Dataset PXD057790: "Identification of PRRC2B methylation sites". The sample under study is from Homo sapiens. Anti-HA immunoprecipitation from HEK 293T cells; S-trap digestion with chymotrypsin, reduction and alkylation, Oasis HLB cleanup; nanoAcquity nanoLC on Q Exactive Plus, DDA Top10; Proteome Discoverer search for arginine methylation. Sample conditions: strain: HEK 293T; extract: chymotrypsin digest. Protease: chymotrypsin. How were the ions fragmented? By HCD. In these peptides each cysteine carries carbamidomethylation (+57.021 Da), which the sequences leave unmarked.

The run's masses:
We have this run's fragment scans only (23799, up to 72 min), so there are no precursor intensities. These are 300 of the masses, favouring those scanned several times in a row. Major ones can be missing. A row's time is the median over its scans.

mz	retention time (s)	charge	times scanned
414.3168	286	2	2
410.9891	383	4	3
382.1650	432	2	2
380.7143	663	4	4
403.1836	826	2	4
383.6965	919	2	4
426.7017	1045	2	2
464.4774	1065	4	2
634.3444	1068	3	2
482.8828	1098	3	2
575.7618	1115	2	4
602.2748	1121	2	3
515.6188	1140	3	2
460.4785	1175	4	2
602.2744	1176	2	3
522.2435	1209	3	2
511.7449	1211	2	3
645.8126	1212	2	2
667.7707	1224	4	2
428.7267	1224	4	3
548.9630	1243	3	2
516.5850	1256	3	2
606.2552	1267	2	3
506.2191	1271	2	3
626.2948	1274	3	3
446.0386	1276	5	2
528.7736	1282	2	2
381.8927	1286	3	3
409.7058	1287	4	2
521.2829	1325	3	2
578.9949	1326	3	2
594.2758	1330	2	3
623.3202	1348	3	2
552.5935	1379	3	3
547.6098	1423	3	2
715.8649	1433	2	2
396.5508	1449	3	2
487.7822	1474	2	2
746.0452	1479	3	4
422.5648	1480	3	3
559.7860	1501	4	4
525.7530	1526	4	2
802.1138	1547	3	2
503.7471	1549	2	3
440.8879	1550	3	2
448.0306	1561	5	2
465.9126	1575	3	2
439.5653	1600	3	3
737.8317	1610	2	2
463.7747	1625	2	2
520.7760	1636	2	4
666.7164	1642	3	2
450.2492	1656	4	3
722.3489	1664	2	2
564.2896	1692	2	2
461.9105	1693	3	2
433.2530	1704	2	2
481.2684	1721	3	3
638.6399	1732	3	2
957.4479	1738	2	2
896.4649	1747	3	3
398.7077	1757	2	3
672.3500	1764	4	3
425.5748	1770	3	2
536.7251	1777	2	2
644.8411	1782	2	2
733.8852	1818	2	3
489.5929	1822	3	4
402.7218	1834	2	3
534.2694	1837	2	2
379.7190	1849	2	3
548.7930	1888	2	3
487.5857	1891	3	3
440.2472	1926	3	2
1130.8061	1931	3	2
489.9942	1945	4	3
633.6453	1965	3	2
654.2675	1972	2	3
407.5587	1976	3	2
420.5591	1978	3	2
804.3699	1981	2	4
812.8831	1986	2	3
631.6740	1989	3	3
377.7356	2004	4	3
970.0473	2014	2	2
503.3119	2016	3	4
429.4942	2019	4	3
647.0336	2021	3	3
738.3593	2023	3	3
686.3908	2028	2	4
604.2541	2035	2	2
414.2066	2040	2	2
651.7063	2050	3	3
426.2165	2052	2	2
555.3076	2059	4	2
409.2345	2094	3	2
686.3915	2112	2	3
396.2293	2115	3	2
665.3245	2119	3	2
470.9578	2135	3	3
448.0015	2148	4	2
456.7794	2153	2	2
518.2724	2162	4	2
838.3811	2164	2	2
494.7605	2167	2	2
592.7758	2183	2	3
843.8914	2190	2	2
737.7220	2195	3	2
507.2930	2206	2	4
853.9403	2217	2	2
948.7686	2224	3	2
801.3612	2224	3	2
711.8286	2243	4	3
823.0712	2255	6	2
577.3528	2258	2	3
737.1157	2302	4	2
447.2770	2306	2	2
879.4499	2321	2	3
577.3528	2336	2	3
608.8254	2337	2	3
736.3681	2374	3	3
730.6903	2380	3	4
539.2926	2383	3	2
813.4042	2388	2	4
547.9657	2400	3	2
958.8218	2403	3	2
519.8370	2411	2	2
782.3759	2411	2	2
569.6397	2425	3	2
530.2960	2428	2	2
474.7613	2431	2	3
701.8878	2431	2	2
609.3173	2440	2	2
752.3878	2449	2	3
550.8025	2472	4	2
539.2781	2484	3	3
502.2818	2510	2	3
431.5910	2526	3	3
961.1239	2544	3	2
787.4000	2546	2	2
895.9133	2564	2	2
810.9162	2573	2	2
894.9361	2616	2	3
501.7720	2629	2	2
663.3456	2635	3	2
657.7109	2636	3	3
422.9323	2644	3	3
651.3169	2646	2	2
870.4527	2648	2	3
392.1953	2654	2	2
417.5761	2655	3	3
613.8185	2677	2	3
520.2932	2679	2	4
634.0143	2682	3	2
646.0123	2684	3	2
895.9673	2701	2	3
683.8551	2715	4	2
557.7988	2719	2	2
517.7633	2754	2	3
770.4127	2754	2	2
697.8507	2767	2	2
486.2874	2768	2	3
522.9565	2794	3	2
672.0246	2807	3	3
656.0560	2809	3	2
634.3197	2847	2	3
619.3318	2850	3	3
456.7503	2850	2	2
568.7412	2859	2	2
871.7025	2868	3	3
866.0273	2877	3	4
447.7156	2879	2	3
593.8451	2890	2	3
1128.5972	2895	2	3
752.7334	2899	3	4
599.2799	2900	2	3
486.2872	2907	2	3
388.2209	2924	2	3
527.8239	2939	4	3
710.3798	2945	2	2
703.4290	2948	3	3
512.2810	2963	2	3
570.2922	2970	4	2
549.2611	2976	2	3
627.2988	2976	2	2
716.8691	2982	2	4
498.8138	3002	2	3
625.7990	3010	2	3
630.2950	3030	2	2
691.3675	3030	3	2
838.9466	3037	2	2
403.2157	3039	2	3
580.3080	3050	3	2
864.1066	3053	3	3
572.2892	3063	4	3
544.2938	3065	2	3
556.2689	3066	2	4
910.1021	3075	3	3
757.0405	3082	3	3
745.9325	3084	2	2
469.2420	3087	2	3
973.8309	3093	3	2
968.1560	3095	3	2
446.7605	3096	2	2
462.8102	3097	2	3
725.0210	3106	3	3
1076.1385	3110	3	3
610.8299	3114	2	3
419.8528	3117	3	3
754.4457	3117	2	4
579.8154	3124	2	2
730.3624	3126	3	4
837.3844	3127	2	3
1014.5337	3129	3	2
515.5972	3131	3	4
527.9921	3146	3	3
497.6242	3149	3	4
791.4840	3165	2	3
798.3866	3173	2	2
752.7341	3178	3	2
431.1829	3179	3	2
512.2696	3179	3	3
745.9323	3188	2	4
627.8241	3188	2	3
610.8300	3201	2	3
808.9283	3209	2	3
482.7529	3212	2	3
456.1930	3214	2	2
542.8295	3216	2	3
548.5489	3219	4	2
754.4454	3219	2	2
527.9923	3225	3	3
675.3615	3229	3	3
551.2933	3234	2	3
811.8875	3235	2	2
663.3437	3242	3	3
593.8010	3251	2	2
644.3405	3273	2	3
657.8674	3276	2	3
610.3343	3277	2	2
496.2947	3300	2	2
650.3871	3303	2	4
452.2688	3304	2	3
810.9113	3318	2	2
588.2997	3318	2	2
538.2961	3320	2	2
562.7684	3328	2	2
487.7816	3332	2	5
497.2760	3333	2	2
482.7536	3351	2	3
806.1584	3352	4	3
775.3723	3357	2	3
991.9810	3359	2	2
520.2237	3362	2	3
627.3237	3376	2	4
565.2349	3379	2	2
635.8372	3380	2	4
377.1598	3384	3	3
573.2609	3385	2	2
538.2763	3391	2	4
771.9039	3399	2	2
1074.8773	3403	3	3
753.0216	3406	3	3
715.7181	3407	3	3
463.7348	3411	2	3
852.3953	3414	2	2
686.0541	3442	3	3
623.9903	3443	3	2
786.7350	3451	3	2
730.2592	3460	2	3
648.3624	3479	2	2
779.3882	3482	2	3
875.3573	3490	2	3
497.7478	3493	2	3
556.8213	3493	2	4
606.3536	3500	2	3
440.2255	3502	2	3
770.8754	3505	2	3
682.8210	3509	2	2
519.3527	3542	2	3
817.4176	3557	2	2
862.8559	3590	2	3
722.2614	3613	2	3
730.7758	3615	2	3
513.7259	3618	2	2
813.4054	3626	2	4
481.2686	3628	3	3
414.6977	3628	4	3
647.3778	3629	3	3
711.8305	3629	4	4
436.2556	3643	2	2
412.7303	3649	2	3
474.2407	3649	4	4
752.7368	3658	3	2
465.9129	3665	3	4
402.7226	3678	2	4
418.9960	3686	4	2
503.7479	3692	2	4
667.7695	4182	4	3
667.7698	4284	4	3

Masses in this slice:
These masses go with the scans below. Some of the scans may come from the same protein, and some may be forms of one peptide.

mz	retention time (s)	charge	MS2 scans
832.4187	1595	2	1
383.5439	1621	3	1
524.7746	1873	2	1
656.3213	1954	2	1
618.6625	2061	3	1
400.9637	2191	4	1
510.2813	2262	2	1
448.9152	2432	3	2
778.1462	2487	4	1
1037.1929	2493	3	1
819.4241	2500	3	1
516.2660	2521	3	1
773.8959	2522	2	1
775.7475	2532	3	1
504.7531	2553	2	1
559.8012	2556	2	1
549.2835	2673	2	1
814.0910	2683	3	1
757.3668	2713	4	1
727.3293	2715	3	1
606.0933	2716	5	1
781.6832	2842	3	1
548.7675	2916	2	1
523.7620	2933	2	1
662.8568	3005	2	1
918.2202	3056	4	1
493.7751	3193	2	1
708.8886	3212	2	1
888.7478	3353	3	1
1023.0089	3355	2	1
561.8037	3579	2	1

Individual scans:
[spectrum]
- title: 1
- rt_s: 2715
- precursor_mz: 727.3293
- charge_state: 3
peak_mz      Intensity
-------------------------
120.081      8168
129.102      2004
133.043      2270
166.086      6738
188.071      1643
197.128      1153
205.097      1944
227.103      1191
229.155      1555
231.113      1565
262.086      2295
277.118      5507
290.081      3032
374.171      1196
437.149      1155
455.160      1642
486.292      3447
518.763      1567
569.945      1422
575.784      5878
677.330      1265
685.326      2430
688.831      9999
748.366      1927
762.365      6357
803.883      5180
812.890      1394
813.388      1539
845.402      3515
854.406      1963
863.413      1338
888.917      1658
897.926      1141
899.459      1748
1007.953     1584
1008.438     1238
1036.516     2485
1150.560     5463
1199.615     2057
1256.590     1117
Top candidate: RNEGIDLTHNPEFTTCEF - 99%
Assigned peaks: 120.081: Imm-F | 133.043: Imm-C(cam) | 166.086: y1 | 227.103: internal PE | 262.086: internal TC | 277.118: y2-H2O | 290.081: internal CE | 374.171: internal PEF | 437.149: y3-H2O | 455.160: y3 | 518.763: b9++ | 575.784: b10++ | 685.326: b6 | 688.831: b12++ | 762.365: b13++ | 803.883: b14-H2O++ | 812.890: b14++ | 813.388: b14++ isotope | 854.406: b15-H2O++ | 863.413: b15++ | 899.459: b8 | 1007.953: b17++ | 1036.516: b9 | 1150.560: b10

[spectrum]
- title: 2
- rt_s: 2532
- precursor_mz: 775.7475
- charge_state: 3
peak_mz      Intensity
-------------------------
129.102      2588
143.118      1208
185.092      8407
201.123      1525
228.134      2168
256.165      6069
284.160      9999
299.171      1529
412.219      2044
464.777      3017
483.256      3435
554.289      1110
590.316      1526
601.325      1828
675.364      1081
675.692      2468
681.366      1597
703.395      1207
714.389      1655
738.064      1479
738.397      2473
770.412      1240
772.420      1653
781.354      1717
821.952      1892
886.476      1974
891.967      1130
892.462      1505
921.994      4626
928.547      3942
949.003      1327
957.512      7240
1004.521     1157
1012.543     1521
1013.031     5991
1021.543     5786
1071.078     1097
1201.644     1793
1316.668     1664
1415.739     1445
Top candidate: (ac)-AAVQAAEVKVDGSEPKLSKNEL - 99%
Assigned peaks: 185.092: b2 | 201.123: internal LS | 228.134: internal VQ | 256.165: a3 | 284.160: b3 | 299.171: internal AVQ | 412.219: b4 | 464.777: y8++ | 483.256: b5 | 554.289: b6 | 590.316: y5 | 601.325: y11++ | 681.366: y19+++ | 703.395: y6 | 714.389: y20+++ | 738.064: y21+++ | 738.397: y21+++ isotope | 772.420: y14++ | 821.952: y15++ | 886.476: y16++ | 921.994: y17++ | 928.547: y8 | 949.003: y18-NH3++ | 957.512: y18++ | 1012.543: y19-H2O++ | 1013.031: y19-NH3++ | 1021.543: y19++ | 1071.078: y20++ | 1201.644: y11 | 1316.668: y12 | 1415.739: y13

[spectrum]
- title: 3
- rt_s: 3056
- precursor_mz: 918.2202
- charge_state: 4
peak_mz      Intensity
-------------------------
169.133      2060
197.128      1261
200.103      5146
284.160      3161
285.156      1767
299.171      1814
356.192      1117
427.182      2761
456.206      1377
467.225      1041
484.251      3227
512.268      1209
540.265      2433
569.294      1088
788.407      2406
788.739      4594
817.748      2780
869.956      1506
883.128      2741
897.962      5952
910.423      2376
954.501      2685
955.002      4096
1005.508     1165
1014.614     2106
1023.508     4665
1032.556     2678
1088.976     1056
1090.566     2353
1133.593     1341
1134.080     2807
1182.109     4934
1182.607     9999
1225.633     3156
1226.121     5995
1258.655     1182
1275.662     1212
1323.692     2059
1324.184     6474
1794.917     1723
Top candidate: AQVGQPDVDLPVSPSDGVLPNSTHEDGILRPSMKL via the M+1 peak - 90%
Assigned peaks: 169.133: internal PV-CO | 197.128: internal PV | 200.103: b2 | 284.160: internal PVS | 285.156: internal QVG | 299.171: b3 | 356.192: b4 | 427.182: internal PDVD | 456.206: internal PSDGV | 467.225: b5-NH3 | 484.251: b5 | 540.265: internal PDVDL | 569.294: internal PSDGVL | 788.407: y22+++ | 788.739: y22+++ isotope | 897.962: y16++ | 910.423: b9 | 954.501: y17++ | 955.002: y17++ isotope | 1005.508: b10-H2O | 1014.614: y9 | 1023.508: b10 | 1032.556: y19++ | 1133.593: y21++ | 1182.109: y22++ | 1182.607: y22++ isotope | 1225.633: y23++ | 1323.692: y25++ | 1324.184: y25++ isotope | 1794.917: y16

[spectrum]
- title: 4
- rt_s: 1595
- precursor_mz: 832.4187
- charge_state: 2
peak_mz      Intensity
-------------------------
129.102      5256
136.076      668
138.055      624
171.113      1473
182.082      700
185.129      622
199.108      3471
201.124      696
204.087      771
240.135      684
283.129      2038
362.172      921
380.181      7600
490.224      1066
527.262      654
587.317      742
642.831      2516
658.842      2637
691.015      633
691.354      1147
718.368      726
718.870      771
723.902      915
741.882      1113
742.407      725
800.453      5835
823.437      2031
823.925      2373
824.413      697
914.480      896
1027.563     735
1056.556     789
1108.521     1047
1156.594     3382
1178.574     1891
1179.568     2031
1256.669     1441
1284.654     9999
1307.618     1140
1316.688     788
Top candidate: VEKQASRDLEQPTY - 99%
Assigned peaks: 136.076: Imm-Y | 171.113: internal PT-CO | 182.082: y1 | 199.108: internal PT | 201.124: a2 | 283.129: y2 | 362.172: y3-H2O | 380.181: y3 | 490.224: y4-H2O | 642.831: b11++ | 691.354: b12++ | 718.368: y12++ | 718.870: y12++ isotope | 741.882: b13++ | 914.480: b8 | 1027.563: b9 | 1108.521: y9 | 1156.594: b10 | 1179.568: y10 | 1284.654: b11 | 1307.618: y11

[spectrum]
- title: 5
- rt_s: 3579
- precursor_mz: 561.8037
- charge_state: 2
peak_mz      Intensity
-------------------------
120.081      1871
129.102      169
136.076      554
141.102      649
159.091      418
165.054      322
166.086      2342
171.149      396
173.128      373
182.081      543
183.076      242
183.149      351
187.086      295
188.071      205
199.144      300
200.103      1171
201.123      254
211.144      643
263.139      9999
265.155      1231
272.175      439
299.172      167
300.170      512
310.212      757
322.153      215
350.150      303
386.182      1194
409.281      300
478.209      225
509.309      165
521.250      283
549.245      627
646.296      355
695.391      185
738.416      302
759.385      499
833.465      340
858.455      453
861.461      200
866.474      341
Top candidate: AQWYPIVVF - 99%
Assigned peaks: 120.081: Imm-F | 136.076: Imm-Y | 159.091: Imm-W | 166.086: y1 | 183.076: b2-NH3 | 200.103: b2 | 265.155: y2 | 310.212: internal PIV | 386.182: b3 | 409.281: internal PIVV | 478.209: internal QWY | 521.250: a4 | 549.245: b4 | 646.296: b5 | 759.385: b6 | 858.455: b7

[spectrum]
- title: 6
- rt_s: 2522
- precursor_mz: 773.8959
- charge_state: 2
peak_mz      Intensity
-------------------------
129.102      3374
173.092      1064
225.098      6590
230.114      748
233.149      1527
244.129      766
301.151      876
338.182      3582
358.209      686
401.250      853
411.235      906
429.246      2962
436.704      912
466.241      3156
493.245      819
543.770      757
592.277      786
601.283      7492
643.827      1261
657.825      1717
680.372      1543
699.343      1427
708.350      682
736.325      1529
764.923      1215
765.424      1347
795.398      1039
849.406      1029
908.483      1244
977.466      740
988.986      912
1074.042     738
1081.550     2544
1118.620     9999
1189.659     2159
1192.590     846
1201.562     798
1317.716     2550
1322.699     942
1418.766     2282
Top candidate: SHLQPGDHLTDITL - 99%
Assigned peaks: 225.098: b2 | 233.149: y2 | 338.182: b3 | 436.704: b8++ | 466.241: b4 | 493.245: b9++ | 543.770: b10++ | 592.277: b11-H2O++ | 601.283: b11++ | 657.825: b12++ | 699.343: b13-H2O++ | 708.350: b13++ | 1081.550: y10 | 1192.590: y11-NH3 | 1201.562: b11 | 1322.699: y12

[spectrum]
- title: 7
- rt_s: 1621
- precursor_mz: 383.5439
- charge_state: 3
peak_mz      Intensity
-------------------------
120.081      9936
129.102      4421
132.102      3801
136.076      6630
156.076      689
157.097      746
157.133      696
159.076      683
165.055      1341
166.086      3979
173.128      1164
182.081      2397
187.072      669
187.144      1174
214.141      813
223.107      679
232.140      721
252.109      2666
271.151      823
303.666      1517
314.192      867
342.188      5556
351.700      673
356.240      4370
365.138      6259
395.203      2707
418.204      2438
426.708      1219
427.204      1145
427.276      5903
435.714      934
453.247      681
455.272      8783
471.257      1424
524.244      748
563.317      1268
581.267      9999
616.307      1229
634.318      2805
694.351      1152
Top candidate: RGQIIGEGRY - 99%
Assigned peaks: 136.076: Imm-Y | 182.081: y1 | 314.192: a3 | 342.188: b3 | 395.203: y3 | 427.276: a4 | 455.272: b4 | 524.244: y4 | 581.267: y5 | 694.351: y6

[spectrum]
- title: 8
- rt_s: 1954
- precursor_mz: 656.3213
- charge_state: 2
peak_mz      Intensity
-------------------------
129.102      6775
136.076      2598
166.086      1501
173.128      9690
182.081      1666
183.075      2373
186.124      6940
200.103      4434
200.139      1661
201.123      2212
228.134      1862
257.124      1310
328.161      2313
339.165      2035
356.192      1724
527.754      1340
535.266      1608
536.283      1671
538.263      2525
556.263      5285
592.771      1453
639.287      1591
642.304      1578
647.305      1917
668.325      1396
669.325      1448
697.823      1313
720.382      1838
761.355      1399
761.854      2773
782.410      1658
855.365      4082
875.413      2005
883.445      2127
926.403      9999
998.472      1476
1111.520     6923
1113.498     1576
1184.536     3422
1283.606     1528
Top candidate: SIGKATDRMDAF - 99%
Assigned peaks: 166.086: y1 | 173.128: a2 | 186.124: internal GK | 200.139: internal KA | 201.123: b2 | 527.754: y9++ | 538.263: b10++ | 556.263: y10++ | 639.287: y5 | 855.365: y7 | 926.403: y8 | 1111.520: y10

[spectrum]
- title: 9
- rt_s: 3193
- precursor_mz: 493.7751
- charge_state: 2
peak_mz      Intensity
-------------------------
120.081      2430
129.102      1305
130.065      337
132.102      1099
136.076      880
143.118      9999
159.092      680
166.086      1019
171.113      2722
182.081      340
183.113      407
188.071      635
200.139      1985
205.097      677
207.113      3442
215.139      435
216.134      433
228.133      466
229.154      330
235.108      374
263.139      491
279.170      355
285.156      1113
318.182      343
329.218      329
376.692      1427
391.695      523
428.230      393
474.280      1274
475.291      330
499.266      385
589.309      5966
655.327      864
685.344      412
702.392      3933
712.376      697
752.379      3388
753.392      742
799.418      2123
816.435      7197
Top candidate: GLNIDRWL - 99%
Assigned peaks: 132.102: y1 | 143.118: a2 | 159.092: Imm-W | 171.113: b2 | 200.139: internal LN-CO | 228.133: internal LN | 285.156: b3 | 318.182: y2 | 428.230: b7++ | 474.280: y3 | 589.309: y4 | 702.392: y5 | 816.435: y6

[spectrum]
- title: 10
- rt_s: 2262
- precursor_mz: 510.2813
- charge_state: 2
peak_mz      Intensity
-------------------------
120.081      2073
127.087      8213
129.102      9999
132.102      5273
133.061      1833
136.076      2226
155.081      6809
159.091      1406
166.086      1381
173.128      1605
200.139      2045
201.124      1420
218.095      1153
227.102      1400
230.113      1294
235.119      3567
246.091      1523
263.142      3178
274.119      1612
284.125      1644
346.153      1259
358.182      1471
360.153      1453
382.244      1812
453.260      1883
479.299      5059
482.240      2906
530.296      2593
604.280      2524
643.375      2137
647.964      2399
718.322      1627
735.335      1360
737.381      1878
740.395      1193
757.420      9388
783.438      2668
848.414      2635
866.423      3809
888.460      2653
Top candidate: AKVSGSINML - 99%
Assigned peaks: 132.102: y1 | 200.139: b2 | 263.142: y2 | 530.296: b6 | 643.375: b7 | 740.395: b8-NH3 | 757.420: b8 | 888.460: b9
Likely also present: GPEEEPHLL/2 at m/z 510.75, with 155.081: b2 | 284.125: b3 | 382.244: y3 | 479.299: y4 | 737.381: y6 | 866.423: y7

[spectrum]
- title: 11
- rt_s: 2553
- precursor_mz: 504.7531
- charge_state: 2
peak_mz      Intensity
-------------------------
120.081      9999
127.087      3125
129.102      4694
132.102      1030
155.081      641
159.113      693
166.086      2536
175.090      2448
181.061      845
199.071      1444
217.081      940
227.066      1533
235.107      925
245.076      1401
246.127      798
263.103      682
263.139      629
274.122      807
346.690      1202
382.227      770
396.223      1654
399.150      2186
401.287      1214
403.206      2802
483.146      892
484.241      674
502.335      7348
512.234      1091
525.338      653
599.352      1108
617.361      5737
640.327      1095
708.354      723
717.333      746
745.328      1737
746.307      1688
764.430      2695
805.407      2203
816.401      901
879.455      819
Top candidate: EDFDTRIL - 99%
Assigned peaks: 120.081: Imm-F | 132.102: y1 | 217.081: a2 | 227.066: b2-H2O | 235.107: internal DF-CO | 245.076: b2 | 263.103: internal DF | 401.287: y3 | 502.335: y4 | 599.352: y5-H2O | 617.361: y5 | 746.307: b6-H2O | 764.430: y6 | 879.455: y7

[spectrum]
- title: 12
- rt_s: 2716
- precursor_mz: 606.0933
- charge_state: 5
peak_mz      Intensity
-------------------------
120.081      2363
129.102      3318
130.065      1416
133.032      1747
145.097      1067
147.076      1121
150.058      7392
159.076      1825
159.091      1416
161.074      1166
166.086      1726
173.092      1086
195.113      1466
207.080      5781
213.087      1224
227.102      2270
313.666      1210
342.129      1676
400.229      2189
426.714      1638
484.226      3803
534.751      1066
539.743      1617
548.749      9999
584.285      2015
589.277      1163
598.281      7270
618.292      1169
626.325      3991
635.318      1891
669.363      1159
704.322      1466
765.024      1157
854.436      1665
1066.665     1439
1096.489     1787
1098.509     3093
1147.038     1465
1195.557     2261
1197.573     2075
Top candidate: RKDPEPEDEVPDVKLDWEDVKTAQGM - 90%
Assigned peaks: 145.097: internal TA-CO | 150.058: y1 | 159.091: Imm-W | 173.092: internal TA | 207.080: y2 | 213.087: internal DP | 227.102: internal PE | 313.666: b5++ | 342.129: internal DPE | 400.229: b3 | 426.714: b7++ | 484.226: b8++ | 539.743: b9-H2O++ | 548.749: b9++ | 589.277: b10-H2O++ | 598.281: b10++ | 618.292: y6-NH3 | 626.325: b5 | 635.318: y6 | 704.322: b12++ | 765.024: b19+++ | 1096.489: b9 | 1147.038: b19++ | 1195.557: b10

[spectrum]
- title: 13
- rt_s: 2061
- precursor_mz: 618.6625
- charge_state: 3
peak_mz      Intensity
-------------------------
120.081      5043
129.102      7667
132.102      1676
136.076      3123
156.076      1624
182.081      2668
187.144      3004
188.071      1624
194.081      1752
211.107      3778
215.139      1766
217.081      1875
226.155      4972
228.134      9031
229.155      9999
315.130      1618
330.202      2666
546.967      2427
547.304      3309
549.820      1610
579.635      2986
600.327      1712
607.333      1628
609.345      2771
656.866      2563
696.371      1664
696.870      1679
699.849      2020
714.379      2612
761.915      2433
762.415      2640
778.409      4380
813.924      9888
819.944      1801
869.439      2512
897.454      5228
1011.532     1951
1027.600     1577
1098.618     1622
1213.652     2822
Top candidate: VQAGADVDAADNRKITPL - 99%
Assigned peaks: 132.102: y1 | 187.144: internal IT-CO | 211.107: b2-NH3 | 215.139: internal IT | 228.134: b2 | 229.155: y2 | 315.130: internal AGAD | 330.202: y3 | 549.820: y10++ | 607.333: y11++ | 656.866: y12++ | 714.379: y13++ | 778.409: y15++ | 813.924: y16++ | 869.439: y17-NH3++ | 1027.600: y9 | 1098.618: y10 | 1213.652: y11

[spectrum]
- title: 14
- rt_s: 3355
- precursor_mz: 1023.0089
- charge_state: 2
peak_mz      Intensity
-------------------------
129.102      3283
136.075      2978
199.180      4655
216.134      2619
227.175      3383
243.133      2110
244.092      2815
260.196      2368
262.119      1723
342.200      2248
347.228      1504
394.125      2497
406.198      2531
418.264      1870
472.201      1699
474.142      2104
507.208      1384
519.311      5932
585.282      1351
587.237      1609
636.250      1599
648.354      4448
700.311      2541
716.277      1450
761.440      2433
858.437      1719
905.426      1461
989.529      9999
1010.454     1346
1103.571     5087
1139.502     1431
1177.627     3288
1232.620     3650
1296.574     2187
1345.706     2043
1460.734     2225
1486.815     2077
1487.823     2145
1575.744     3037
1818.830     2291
Top candidate: ILDQDDLENPMLETASKL - 99%
Assigned peaks: 199.180: a2 | 216.134: internal SK | 227.175: b2 | 243.133: internal LE | 244.092: internal DQ | 260.196: y2 | 342.200: b3 | 347.228: y3 | 418.264: y4 | 472.201: internal LDQD | 474.142: internal DQDD | 519.311: y5 | 585.282: b5 | 648.354: y6 | 700.311: b6 | 761.440: y7 | 989.529: y9 | 1103.571: y10 | 1232.620: y11 | 1345.706: y12 | 1460.734: y13 | 1575.744: y14 | 1818.830: y16

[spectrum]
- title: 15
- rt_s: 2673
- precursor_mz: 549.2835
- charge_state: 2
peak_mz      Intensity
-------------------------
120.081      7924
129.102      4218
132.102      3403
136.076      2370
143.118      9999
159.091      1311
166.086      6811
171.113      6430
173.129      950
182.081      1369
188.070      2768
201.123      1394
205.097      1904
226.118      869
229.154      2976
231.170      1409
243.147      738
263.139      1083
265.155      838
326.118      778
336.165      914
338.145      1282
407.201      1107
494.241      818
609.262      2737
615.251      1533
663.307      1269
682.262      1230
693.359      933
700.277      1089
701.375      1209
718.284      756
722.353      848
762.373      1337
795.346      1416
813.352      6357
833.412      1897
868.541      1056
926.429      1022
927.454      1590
Top candidate: GLSFNKGEVF - 75%
Assigned peaks: 120.081: Imm-F | 143.118: a2 | 166.086: y1 | 171.113: b2 | 173.129: internal LS-CO | 201.123: internal LS | 243.147: internal NK | 265.155: y2 | 693.359: y6 | 833.412: b8 | 927.454: y8

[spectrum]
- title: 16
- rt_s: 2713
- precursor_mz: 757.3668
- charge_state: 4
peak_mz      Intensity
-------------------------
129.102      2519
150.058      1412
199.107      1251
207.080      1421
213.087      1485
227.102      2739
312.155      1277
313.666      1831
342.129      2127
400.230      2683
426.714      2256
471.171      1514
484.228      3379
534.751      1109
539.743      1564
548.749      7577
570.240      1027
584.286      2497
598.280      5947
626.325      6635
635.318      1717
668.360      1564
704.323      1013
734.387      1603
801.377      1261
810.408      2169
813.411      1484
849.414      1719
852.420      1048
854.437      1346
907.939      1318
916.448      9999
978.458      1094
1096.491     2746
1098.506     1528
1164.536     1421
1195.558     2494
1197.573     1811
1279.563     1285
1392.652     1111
Same neutral mass as scan 12, at another charge and at about the same time. Recurring here: that scan's b9, b9++, b10, b10++, b12++, y1, y2 and y6.
Top candidate: RKDPEPEDEVPDVKLDWEDVKTAQGM - 99%
Assigned peaks: 150.058: y1 | 199.107: internal PE-CO | 207.080: y2 | 213.087: internal DP | 227.102: internal PE | 312.155: internal VPD | 313.666: b5++ | 342.129: internal DPE | 400.230: b3 | 426.714: b7++ | 471.171: internal EPED | 484.228: b8++ | 539.743: b9-H2O++ | 548.749: b9++ | 570.240: internal PEDEV | 598.280: b10++ | 626.325: b5 | 635.318: y6 | 668.360: internal PDVKLD | 704.323: b12++ | 734.387: y7 | 810.408: y14++ | 849.414: y8 | 852.420: b7 | 907.939: y16-NH3++ | 916.448: y16++ | 978.458: y9 | 1096.491: b9 | 1164.536: y10 | 1195.558: b10 | 1279.563: y11 | 1392.652: y12

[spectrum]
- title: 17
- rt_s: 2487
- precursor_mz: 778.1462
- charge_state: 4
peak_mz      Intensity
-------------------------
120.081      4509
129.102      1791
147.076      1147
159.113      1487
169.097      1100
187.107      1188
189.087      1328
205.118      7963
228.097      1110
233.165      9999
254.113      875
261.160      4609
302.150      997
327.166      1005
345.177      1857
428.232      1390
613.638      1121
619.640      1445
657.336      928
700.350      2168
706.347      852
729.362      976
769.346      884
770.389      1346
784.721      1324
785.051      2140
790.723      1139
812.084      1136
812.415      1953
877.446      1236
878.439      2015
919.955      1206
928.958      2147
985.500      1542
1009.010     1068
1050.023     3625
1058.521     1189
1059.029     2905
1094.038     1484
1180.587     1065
Top candidate: LFPAMKPEDKKENVATTDTLESTTVGTSV - 60%
Assigned peaks: 120.081: Imm-F | 169.097: internal PA | 187.107: y2-H2O | 189.087: internal ST | 205.118: y2 | 233.165: a2 | 261.160: b2 | 345.177: y4-H2O | 428.232: internal PAMK | 706.347: b19+++ | 1050.023: b19-H2O++ | 1059.029: b19++

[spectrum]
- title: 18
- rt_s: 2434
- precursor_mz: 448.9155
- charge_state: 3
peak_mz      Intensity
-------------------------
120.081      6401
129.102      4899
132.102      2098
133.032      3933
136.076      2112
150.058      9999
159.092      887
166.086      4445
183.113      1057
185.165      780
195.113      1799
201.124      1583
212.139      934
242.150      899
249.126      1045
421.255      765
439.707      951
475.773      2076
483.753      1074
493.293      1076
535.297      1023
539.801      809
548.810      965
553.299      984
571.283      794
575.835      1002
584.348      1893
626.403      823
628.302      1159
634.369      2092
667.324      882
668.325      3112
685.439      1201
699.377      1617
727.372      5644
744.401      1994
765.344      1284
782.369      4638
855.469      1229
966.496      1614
Top candidate: DLRGEGVKLQVM - 99%
Assigned peaks: 150.058: y1 | 201.124: a2 | 249.126: y2 | 475.773: b9-H2O++ | 539.801: b10-H2O++ | 548.810: b10++ | 571.283: b5 | 628.302: b6 | 699.377: a7 | 727.372: b7 | 855.469: b8

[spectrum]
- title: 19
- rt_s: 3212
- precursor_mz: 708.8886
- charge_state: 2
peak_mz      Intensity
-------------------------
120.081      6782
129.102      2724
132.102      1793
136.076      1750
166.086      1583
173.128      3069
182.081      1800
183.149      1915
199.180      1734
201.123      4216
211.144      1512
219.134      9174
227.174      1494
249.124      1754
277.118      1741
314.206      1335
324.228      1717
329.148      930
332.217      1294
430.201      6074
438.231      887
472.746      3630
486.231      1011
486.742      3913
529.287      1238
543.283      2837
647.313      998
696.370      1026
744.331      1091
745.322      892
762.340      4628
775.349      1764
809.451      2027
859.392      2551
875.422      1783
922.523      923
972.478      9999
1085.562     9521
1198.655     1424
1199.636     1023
Top candidate: FEGKNADPILISL - 99%
Assigned peaks: 120.081: Imm-F | 132.102: y1 | 183.149: internal PI-CO | 199.180: internal IL-CO | 201.123: y2-H2O | 211.144: internal PI | 219.134: y2 | 227.174: internal IL | 249.124: a2 | 277.118: b2 | 314.206: y3-H2O | 324.228: internal PIL | 332.217: y3 | 430.201: b8++ | 486.742: b9++ | 543.283: b10++ | 647.313: b6 | 744.331: b7-H2O | 762.340: b7 | 859.392: b8 | 972.478: b9 | 1085.562: b10 | 1198.655: b11

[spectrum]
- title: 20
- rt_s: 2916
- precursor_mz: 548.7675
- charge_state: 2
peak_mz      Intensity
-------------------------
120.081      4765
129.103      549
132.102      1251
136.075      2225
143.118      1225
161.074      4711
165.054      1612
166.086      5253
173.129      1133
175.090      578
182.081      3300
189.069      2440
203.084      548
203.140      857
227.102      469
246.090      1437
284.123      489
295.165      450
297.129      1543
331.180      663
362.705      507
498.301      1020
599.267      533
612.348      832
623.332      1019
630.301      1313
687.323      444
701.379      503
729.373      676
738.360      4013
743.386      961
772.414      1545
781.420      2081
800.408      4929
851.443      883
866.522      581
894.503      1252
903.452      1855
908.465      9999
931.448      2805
Top candidate: GMGIDRVAMF - 99%
Assigned peaks: 120.081: Imm-F | 161.074: a2 | 166.086: y1 | 175.090: internal AM-CO | 189.069: b2 | 203.084: internal AM | 246.090: b3 | 297.129: y2 | 623.332: y5 | 630.301: b6 | 701.379: a7 | 729.373: b7 | 738.360: y6 | 772.414: a8 | 800.408: b8 | 851.443: y7 | 903.452: a9 | 908.465: y8 | 931.448: b9

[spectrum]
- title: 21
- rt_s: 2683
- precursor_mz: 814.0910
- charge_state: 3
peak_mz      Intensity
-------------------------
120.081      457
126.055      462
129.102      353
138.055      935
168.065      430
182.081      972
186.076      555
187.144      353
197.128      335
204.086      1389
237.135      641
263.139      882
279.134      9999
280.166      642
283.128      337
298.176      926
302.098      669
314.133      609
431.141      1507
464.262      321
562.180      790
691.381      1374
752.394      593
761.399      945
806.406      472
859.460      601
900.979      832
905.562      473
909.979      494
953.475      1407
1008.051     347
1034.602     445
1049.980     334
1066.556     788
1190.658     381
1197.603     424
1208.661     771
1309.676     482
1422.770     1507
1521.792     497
Top candidate: VHNLKTVIESSPESPVTITEPY - 90%
Assigned peaks: 182.081: y1 | 197.128: internal PV | 237.135: b2 | 279.134: y2 | 280.166: internal PVT-H2O | 298.176: internal PVT | 314.133: internal SPE | 464.262: b4 | 752.394: b14-H2O++ | 761.399: b14++ | 859.460: b16++ | 900.979: b17-H2O++ | 905.562: b8 | 909.979: b17++ | 1008.051: b19-H2O++ | 1034.602: b9 | 1190.658: b11-H2O | 1208.661: b11 | 1521.792: b14

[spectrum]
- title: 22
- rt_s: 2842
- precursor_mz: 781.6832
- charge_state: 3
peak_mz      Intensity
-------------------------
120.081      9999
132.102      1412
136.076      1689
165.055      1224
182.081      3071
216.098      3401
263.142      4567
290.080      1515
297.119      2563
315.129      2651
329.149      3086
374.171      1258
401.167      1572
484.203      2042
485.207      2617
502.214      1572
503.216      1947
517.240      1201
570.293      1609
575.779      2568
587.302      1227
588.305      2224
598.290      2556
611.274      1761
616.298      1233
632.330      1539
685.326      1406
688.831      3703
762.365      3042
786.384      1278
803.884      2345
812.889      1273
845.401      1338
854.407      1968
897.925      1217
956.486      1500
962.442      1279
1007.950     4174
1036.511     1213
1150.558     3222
Compared with scan 1, the neutral mass is about 163.06 Da heavier. Shared peaks include that scan's b6, b9, b10, b10++, b12++, b13++, b14++ and b17++. Shifted by that mass: scan 1's y1 to 329.149 (y2 here).
Top candidate: RNEGIDLTHNPEFTTCEFY - 99%
Assigned peaks: 120.081: Imm-F | 136.076: Imm-Y | 182.081: y1 | 290.080: internal CE | 329.149: y2 | 374.171: internal PEF | 575.779: b10++ | 685.326: b6 | 688.831: b12++ | 762.365: b13++ | 803.884: b14-H2O++ | 812.889: b14++ | 854.407: b15-H2O++ | 1007.950: b17++ | 1036.511: b9 | 1150.558: b10

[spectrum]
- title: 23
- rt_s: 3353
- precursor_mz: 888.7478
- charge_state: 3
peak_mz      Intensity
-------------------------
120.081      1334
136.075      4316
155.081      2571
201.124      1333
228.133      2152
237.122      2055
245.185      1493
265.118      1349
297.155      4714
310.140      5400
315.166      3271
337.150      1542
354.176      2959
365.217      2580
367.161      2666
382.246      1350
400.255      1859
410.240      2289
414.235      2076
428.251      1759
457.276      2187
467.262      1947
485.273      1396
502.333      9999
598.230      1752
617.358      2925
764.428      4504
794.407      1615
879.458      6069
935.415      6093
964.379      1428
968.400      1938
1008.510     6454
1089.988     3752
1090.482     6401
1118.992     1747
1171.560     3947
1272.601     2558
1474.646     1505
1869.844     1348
Top candidate: GGISLGPPDPGPCGETYEDFDTRIL via the M+1 peak - 99%
Assigned peaks: 120.081: Imm-F | 136.075: Imm-Y | 155.081: internal GP | 201.124: internal IS | 228.133: b3 | 237.122: internal TY-CO | 245.185: y2 | 265.118: internal TY | 297.155: b4-H2O | 310.140: internal PPD | 315.166: b4 | 365.217: internal LGPP | 367.161: internal GPPD | 400.255: a5 | 410.240: b5-H2O | 428.251: b5 | 457.276: a6 | 467.262: b6-H2O | 485.273: b6 | 502.333: y4 | 598.230: internal PGPCGE | 617.358: y5 | 764.428: y6 | 794.407: b9 | 879.458: y7 | 935.415: y16++ | 1008.510: y8 | 1089.988: y19++ | 1090.482: y19++ isotope | 1171.560: y9 | 1272.601: y10 | 1474.646: b16-H2O | 1869.844: y16

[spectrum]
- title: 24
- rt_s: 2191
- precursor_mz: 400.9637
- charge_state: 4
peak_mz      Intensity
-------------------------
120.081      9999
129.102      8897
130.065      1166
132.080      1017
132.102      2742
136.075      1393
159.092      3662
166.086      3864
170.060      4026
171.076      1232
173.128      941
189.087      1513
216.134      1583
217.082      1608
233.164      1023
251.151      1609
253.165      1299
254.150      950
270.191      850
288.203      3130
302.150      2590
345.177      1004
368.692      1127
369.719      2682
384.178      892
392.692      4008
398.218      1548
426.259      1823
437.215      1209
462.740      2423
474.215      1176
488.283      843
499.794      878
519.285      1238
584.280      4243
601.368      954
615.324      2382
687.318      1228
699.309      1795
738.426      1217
Top candidate: KSEEEFIHINNKL - 99%
Assigned peaks: 120.081: Imm-F | 132.102: y1 | 216.134: b2 | 345.177: b3 | 369.719: y6++ | 398.218: internal FIH | 426.259: y7++ | 474.215: b4 | 488.283: y4 | 499.794: y8++ | 601.368: y5 | 738.426: y6

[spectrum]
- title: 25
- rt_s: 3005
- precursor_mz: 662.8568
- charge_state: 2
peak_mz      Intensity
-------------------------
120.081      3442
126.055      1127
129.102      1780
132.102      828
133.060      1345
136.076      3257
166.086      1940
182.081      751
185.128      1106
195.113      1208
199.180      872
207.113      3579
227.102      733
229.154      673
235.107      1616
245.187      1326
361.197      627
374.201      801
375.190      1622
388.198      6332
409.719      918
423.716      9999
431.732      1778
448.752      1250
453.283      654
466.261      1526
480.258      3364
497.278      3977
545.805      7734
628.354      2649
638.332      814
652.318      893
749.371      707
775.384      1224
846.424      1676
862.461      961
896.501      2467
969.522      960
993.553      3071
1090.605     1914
Top candidate: AYPPPQFAHALL - 99%
Assigned peaks: 120.081: Imm-F | 132.102: y1 | 136.076: Imm-Y | 185.128: internal AL | 195.113: internal PP | 207.113: a2 | 235.107: b2 | 245.187: y2 | 448.752: y8++ | 453.283: y4 | 497.278: y9++ | 545.805: y10++ | 638.332: internal PPPQFA | 652.318: internal PQFAHA | 896.501: y8 | 993.553: y9 | 1090.605: y10

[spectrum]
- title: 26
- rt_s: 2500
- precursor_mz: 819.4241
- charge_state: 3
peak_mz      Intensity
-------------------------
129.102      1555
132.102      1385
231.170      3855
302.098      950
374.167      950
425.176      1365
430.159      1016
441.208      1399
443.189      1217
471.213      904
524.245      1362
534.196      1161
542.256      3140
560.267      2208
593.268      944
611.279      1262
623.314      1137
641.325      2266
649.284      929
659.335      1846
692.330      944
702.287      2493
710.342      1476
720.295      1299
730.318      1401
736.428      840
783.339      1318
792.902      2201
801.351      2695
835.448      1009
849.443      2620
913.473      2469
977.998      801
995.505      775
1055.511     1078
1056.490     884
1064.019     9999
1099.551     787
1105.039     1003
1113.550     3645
Top candidate: VKEISQDSLAARDGNIQEGDVVL - 90%
Assigned peaks: 132.102: y1 | 231.170: y2 | 302.098: internal EGD | 430.159: internal QEGD | 792.902: b15++ | 849.443: b16++ | 913.473: b17++ | 977.998: b18++ | 1055.511: b20-NH3++ | 1064.019: b20++ | 1105.039: b21-NH3++ | 1113.550: b21++

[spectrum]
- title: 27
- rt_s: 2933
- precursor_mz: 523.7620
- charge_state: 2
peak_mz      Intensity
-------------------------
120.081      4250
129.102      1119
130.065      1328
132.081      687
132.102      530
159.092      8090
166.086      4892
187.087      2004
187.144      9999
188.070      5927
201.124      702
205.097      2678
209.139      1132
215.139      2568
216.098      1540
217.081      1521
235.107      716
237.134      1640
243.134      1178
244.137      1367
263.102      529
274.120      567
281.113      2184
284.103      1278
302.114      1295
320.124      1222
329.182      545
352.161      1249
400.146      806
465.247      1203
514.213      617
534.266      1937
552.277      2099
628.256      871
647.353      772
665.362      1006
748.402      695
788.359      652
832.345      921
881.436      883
Top candidate: HVDISLTDF - 99%
Assigned peaks: 120.081: Imm-F | 166.086: y1 | 209.139: a2 | 237.134: b2 | 263.102: y2-H2O | 281.113: y2 | 352.161: b3 | 465.247: b4 | 534.266: b5-H2O | 552.277: b5 | 647.353: b6-H2O | 665.362: b6 | 748.402: b7-H2O | 881.436: b8

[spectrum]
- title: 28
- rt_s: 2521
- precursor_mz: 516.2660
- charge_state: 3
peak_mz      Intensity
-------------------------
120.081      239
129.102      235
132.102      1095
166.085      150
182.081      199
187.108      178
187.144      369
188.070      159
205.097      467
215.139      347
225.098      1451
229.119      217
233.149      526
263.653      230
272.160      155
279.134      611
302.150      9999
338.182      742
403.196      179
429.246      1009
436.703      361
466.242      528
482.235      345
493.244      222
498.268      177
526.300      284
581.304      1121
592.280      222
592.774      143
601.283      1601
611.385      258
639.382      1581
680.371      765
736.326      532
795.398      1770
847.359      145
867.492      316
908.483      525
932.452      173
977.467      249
The same neutral mass as scan 6, in a different charge state and at about the same time. Recurring here: scan 6's b2, b3, b4, b8++, b9++, b11++ and y2.
Top candidate: SHLQPGDHLTDITL - 99%
Assigned peaks: 132.102: y1 | 215.139: y2-H2O | 225.098: b2 | 229.119: internal DI | 233.149: y2 | 302.150: b6-NH3++ | 338.182: b3 | 436.703: b8++ | 466.242: b4 | 493.244: b9++ | 592.280: b11-H2O++ | 592.774: b11-NH3++ | 601.283: b11++

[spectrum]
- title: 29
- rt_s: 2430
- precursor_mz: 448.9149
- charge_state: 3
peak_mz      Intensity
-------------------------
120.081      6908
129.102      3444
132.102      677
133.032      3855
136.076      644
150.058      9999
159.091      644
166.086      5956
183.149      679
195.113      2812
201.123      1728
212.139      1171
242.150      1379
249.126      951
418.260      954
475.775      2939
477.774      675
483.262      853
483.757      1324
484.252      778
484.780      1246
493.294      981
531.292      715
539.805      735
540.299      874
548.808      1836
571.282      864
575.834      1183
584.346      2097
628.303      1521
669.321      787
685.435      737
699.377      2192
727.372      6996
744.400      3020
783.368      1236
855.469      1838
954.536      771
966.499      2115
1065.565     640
Same precursor as scan 18 and at about the same time. Shared peaks include that scan's b5, b6, b7, b8, b10++, y1 and y2.
Top candidate: DLRGEGVKLQVM - 99%
Assigned peaks: 150.058: y1 | 201.123: a2 | 249.126: y2 | 475.775: b9-H2O++ | 484.780: b9++ | 539.805: b10-H2O++ | 540.299: b10-NH3++ | 548.808: b10++ | 571.282: b5 | 628.303: b6 | 699.377: a7 | 727.372: b7 | 855.469: b8

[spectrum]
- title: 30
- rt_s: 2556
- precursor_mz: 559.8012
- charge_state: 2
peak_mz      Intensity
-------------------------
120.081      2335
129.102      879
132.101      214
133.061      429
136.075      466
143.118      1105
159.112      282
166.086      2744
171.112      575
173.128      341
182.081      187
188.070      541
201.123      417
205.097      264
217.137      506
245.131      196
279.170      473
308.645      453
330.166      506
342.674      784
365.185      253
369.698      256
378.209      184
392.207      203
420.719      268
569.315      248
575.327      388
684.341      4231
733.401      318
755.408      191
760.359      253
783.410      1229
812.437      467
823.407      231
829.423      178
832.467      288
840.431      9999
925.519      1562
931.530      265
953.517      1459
Top candidate: RLAGGNDVGIF - 99%
Assigned peaks: 120.081: Imm-F | 143.118: internal GI-CO | 166.086: y1 | 171.112: internal GI | 279.170: y2 | 342.674: b7++ | 392.207: b8++ | 420.719: b9++ | 569.315: b6 | 684.341: b7 | 760.359: y8-H2O | 783.410: b8 | 812.437: a9 | 823.407: b9-NH3 | 840.431: b9 | 925.519: a10 | 953.517: b10
Likely also present: QAEAPHIVVGTPGRVF/3 at m/z 559.97, with 575.327: y5 | 733.401: y7 | 832.467: y8 | 931.530: y9

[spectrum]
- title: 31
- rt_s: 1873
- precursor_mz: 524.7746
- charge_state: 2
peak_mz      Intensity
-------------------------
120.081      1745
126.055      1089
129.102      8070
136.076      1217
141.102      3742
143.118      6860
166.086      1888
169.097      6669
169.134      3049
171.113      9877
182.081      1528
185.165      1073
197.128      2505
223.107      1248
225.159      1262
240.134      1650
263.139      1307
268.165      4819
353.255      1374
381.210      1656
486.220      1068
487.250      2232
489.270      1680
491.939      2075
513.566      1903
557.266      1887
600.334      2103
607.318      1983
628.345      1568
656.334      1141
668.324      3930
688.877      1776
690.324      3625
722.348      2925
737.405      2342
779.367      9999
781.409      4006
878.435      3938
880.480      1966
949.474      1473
Top candidate: VAVGN(deam)GKGAAGF - 98%
Assigned peaks: 120.081: Imm-F | 143.118: a2 | 166.086: y1 | 171.113: b2 | 223.107: y2 | 607.318: y7 | 722.348: y8 | 779.367: y9 | 878.435: y10 | 949.474: y11

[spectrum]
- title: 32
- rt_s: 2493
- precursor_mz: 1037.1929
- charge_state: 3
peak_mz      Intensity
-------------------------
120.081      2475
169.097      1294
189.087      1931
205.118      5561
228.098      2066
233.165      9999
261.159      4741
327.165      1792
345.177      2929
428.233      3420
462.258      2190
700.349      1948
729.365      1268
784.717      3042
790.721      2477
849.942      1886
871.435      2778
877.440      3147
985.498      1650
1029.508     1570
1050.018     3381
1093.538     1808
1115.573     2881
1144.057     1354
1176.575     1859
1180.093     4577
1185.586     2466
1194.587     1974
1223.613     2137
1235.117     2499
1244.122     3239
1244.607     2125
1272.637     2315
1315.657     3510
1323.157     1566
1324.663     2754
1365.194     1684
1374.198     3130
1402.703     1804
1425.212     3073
Top candidate: LFPAMKPEDKKENVATTDTLESTTVGTSV - 90%
Assigned peaks: 120.081: Imm-F | 169.097: internal PA | 189.087: internal ST | 205.118: y2 | 233.165: a2 | 261.159: b2 | 345.177: y4-H2O | 428.233: internal PAMK | 462.258: y5 | 849.942: b15++ | 1029.508: b9 | 1050.018: b19-H2O++ | 1115.573: b20++ | 1180.093: b21++ | 1223.613: b22++ | 1315.657: b24-H2O++ | 1324.663: b24++ | 1365.194: b25-H2O++ | 1374.198: b25++ | 1402.703: b26++ | 1425.212: y27++

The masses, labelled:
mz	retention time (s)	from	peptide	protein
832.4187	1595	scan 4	VEKQASRDLEQPTY	TJP1
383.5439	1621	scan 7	RGQIIGEGRY	MRPS5
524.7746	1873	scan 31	VAVGN(deam)GKGAAGF	MRPS5
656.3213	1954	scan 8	SIGKATDRMDAF	MRPS5
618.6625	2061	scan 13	VQAGADVDAADNRKITPL	ANKRD17 (or a close relative)
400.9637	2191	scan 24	KSEEEFIHINNKL	KARS1
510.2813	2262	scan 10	AKVSGSINML	MRPS5
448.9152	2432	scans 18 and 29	DLRGEGVKLQVM	KARS1
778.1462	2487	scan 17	LFPAMKPEDKKENVATTDTLESTTVGTSV (uncertain)	KARS1, if the peptide is right
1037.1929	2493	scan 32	LFPAMKPEDKKENVATTDTLESTTVGTSV	KARS1
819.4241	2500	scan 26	VKEISQDSLAARDGNIQEGDVVL	TJP1
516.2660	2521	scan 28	SHLQPGDHLTDITL	KARS1
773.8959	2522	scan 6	SHLQPGDHLTDITL	KARS1
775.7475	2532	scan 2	(ac)-AAVQAAEVKVDGSEPKLSKNEL	KARS1
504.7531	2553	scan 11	EDFDTRIL	MRPS5
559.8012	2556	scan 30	RLAGGNDVGIF	TJP1 (or a close relative)
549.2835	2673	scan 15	GLSFNKGEVF (uncertain)	TJP1, if the peptide is right
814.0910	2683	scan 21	VHNLKTVIESSPESPVTITEPY	GEMIN5
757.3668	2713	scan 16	RKDPEPEDEVPDVKLDWEDVKTAQGM	MRPS5
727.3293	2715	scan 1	RNEGIDLTHNPEFTTCEF	KARS1
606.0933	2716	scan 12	RKDPEPEDEVPDVKLDWEDVKTAQGM	MRPS5
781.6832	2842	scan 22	RNEGIDLTHNPEFTTCEFY	KARS1
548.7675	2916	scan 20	GMGIDRVAMF	KARS1
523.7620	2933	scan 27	HVDISLTDF	KARS1
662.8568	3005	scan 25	AYPPPQFAHALL	ANKRD17
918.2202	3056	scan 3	AQVGQPDVDLPVSPSDGVLPNSTHEDGILRPSMKL via the M+1 peak	TJP1
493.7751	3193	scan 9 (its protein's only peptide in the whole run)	GLNIDRWL	NDUFS5 (rests on one peptide)
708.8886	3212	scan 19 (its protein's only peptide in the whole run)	FEGKNADPILISL	CORO1C (rests on one peptide)
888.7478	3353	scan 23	GGISLGPPDPGPCGETYEDFDTRIL via the M+1 peak	MRPS5
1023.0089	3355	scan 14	ILDQDDLENPMLETASKL	ANKRD17
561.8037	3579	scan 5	AQWYPIVVF	TJP1

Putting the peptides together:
- Scans 1, 2, 6, 18, 20, 22, 24, 27, 28, 29 and 32: 9 peptides of Lysine--tRNA ligase (KARS1, Q15046). These scans cover residues 2-23, 100-108, 113-126, 146-157, 164-176, 323-341, 548-557 and 569-597 of its 597 residues. Scan 17 may belong here too.
- Scans 3, 4, 5, 26 and 30: 5 peptides of Tight junction protein 1 (TJP1, Q07157). These scans cover residues 208-230, 390-424, 436-446, 719-727 and 1046-1059 of its 1748 residues. 1 of the peptides could also come from a close relative. Scan 15 may belong here too.
- Scans 7, 8, 10, 11, 12, 16, 23 and 31: 7 peptides of Small ribosomal subunit protein uS5m (MRPS5, P82675). These scans cover residues 128-137, 199-223, 245-268, 334-343 and 392-417 of its 430 residues.
- Scans 13, 14 and 25: 3 peptides of Ankyrin repeat domain-containing protein 17 (ANKRD17, O75179). These scans cover residues 136-153, 1373-1390 and 1884-1895 of its 2603 residues. 1 of the peptides could also come from a close relative.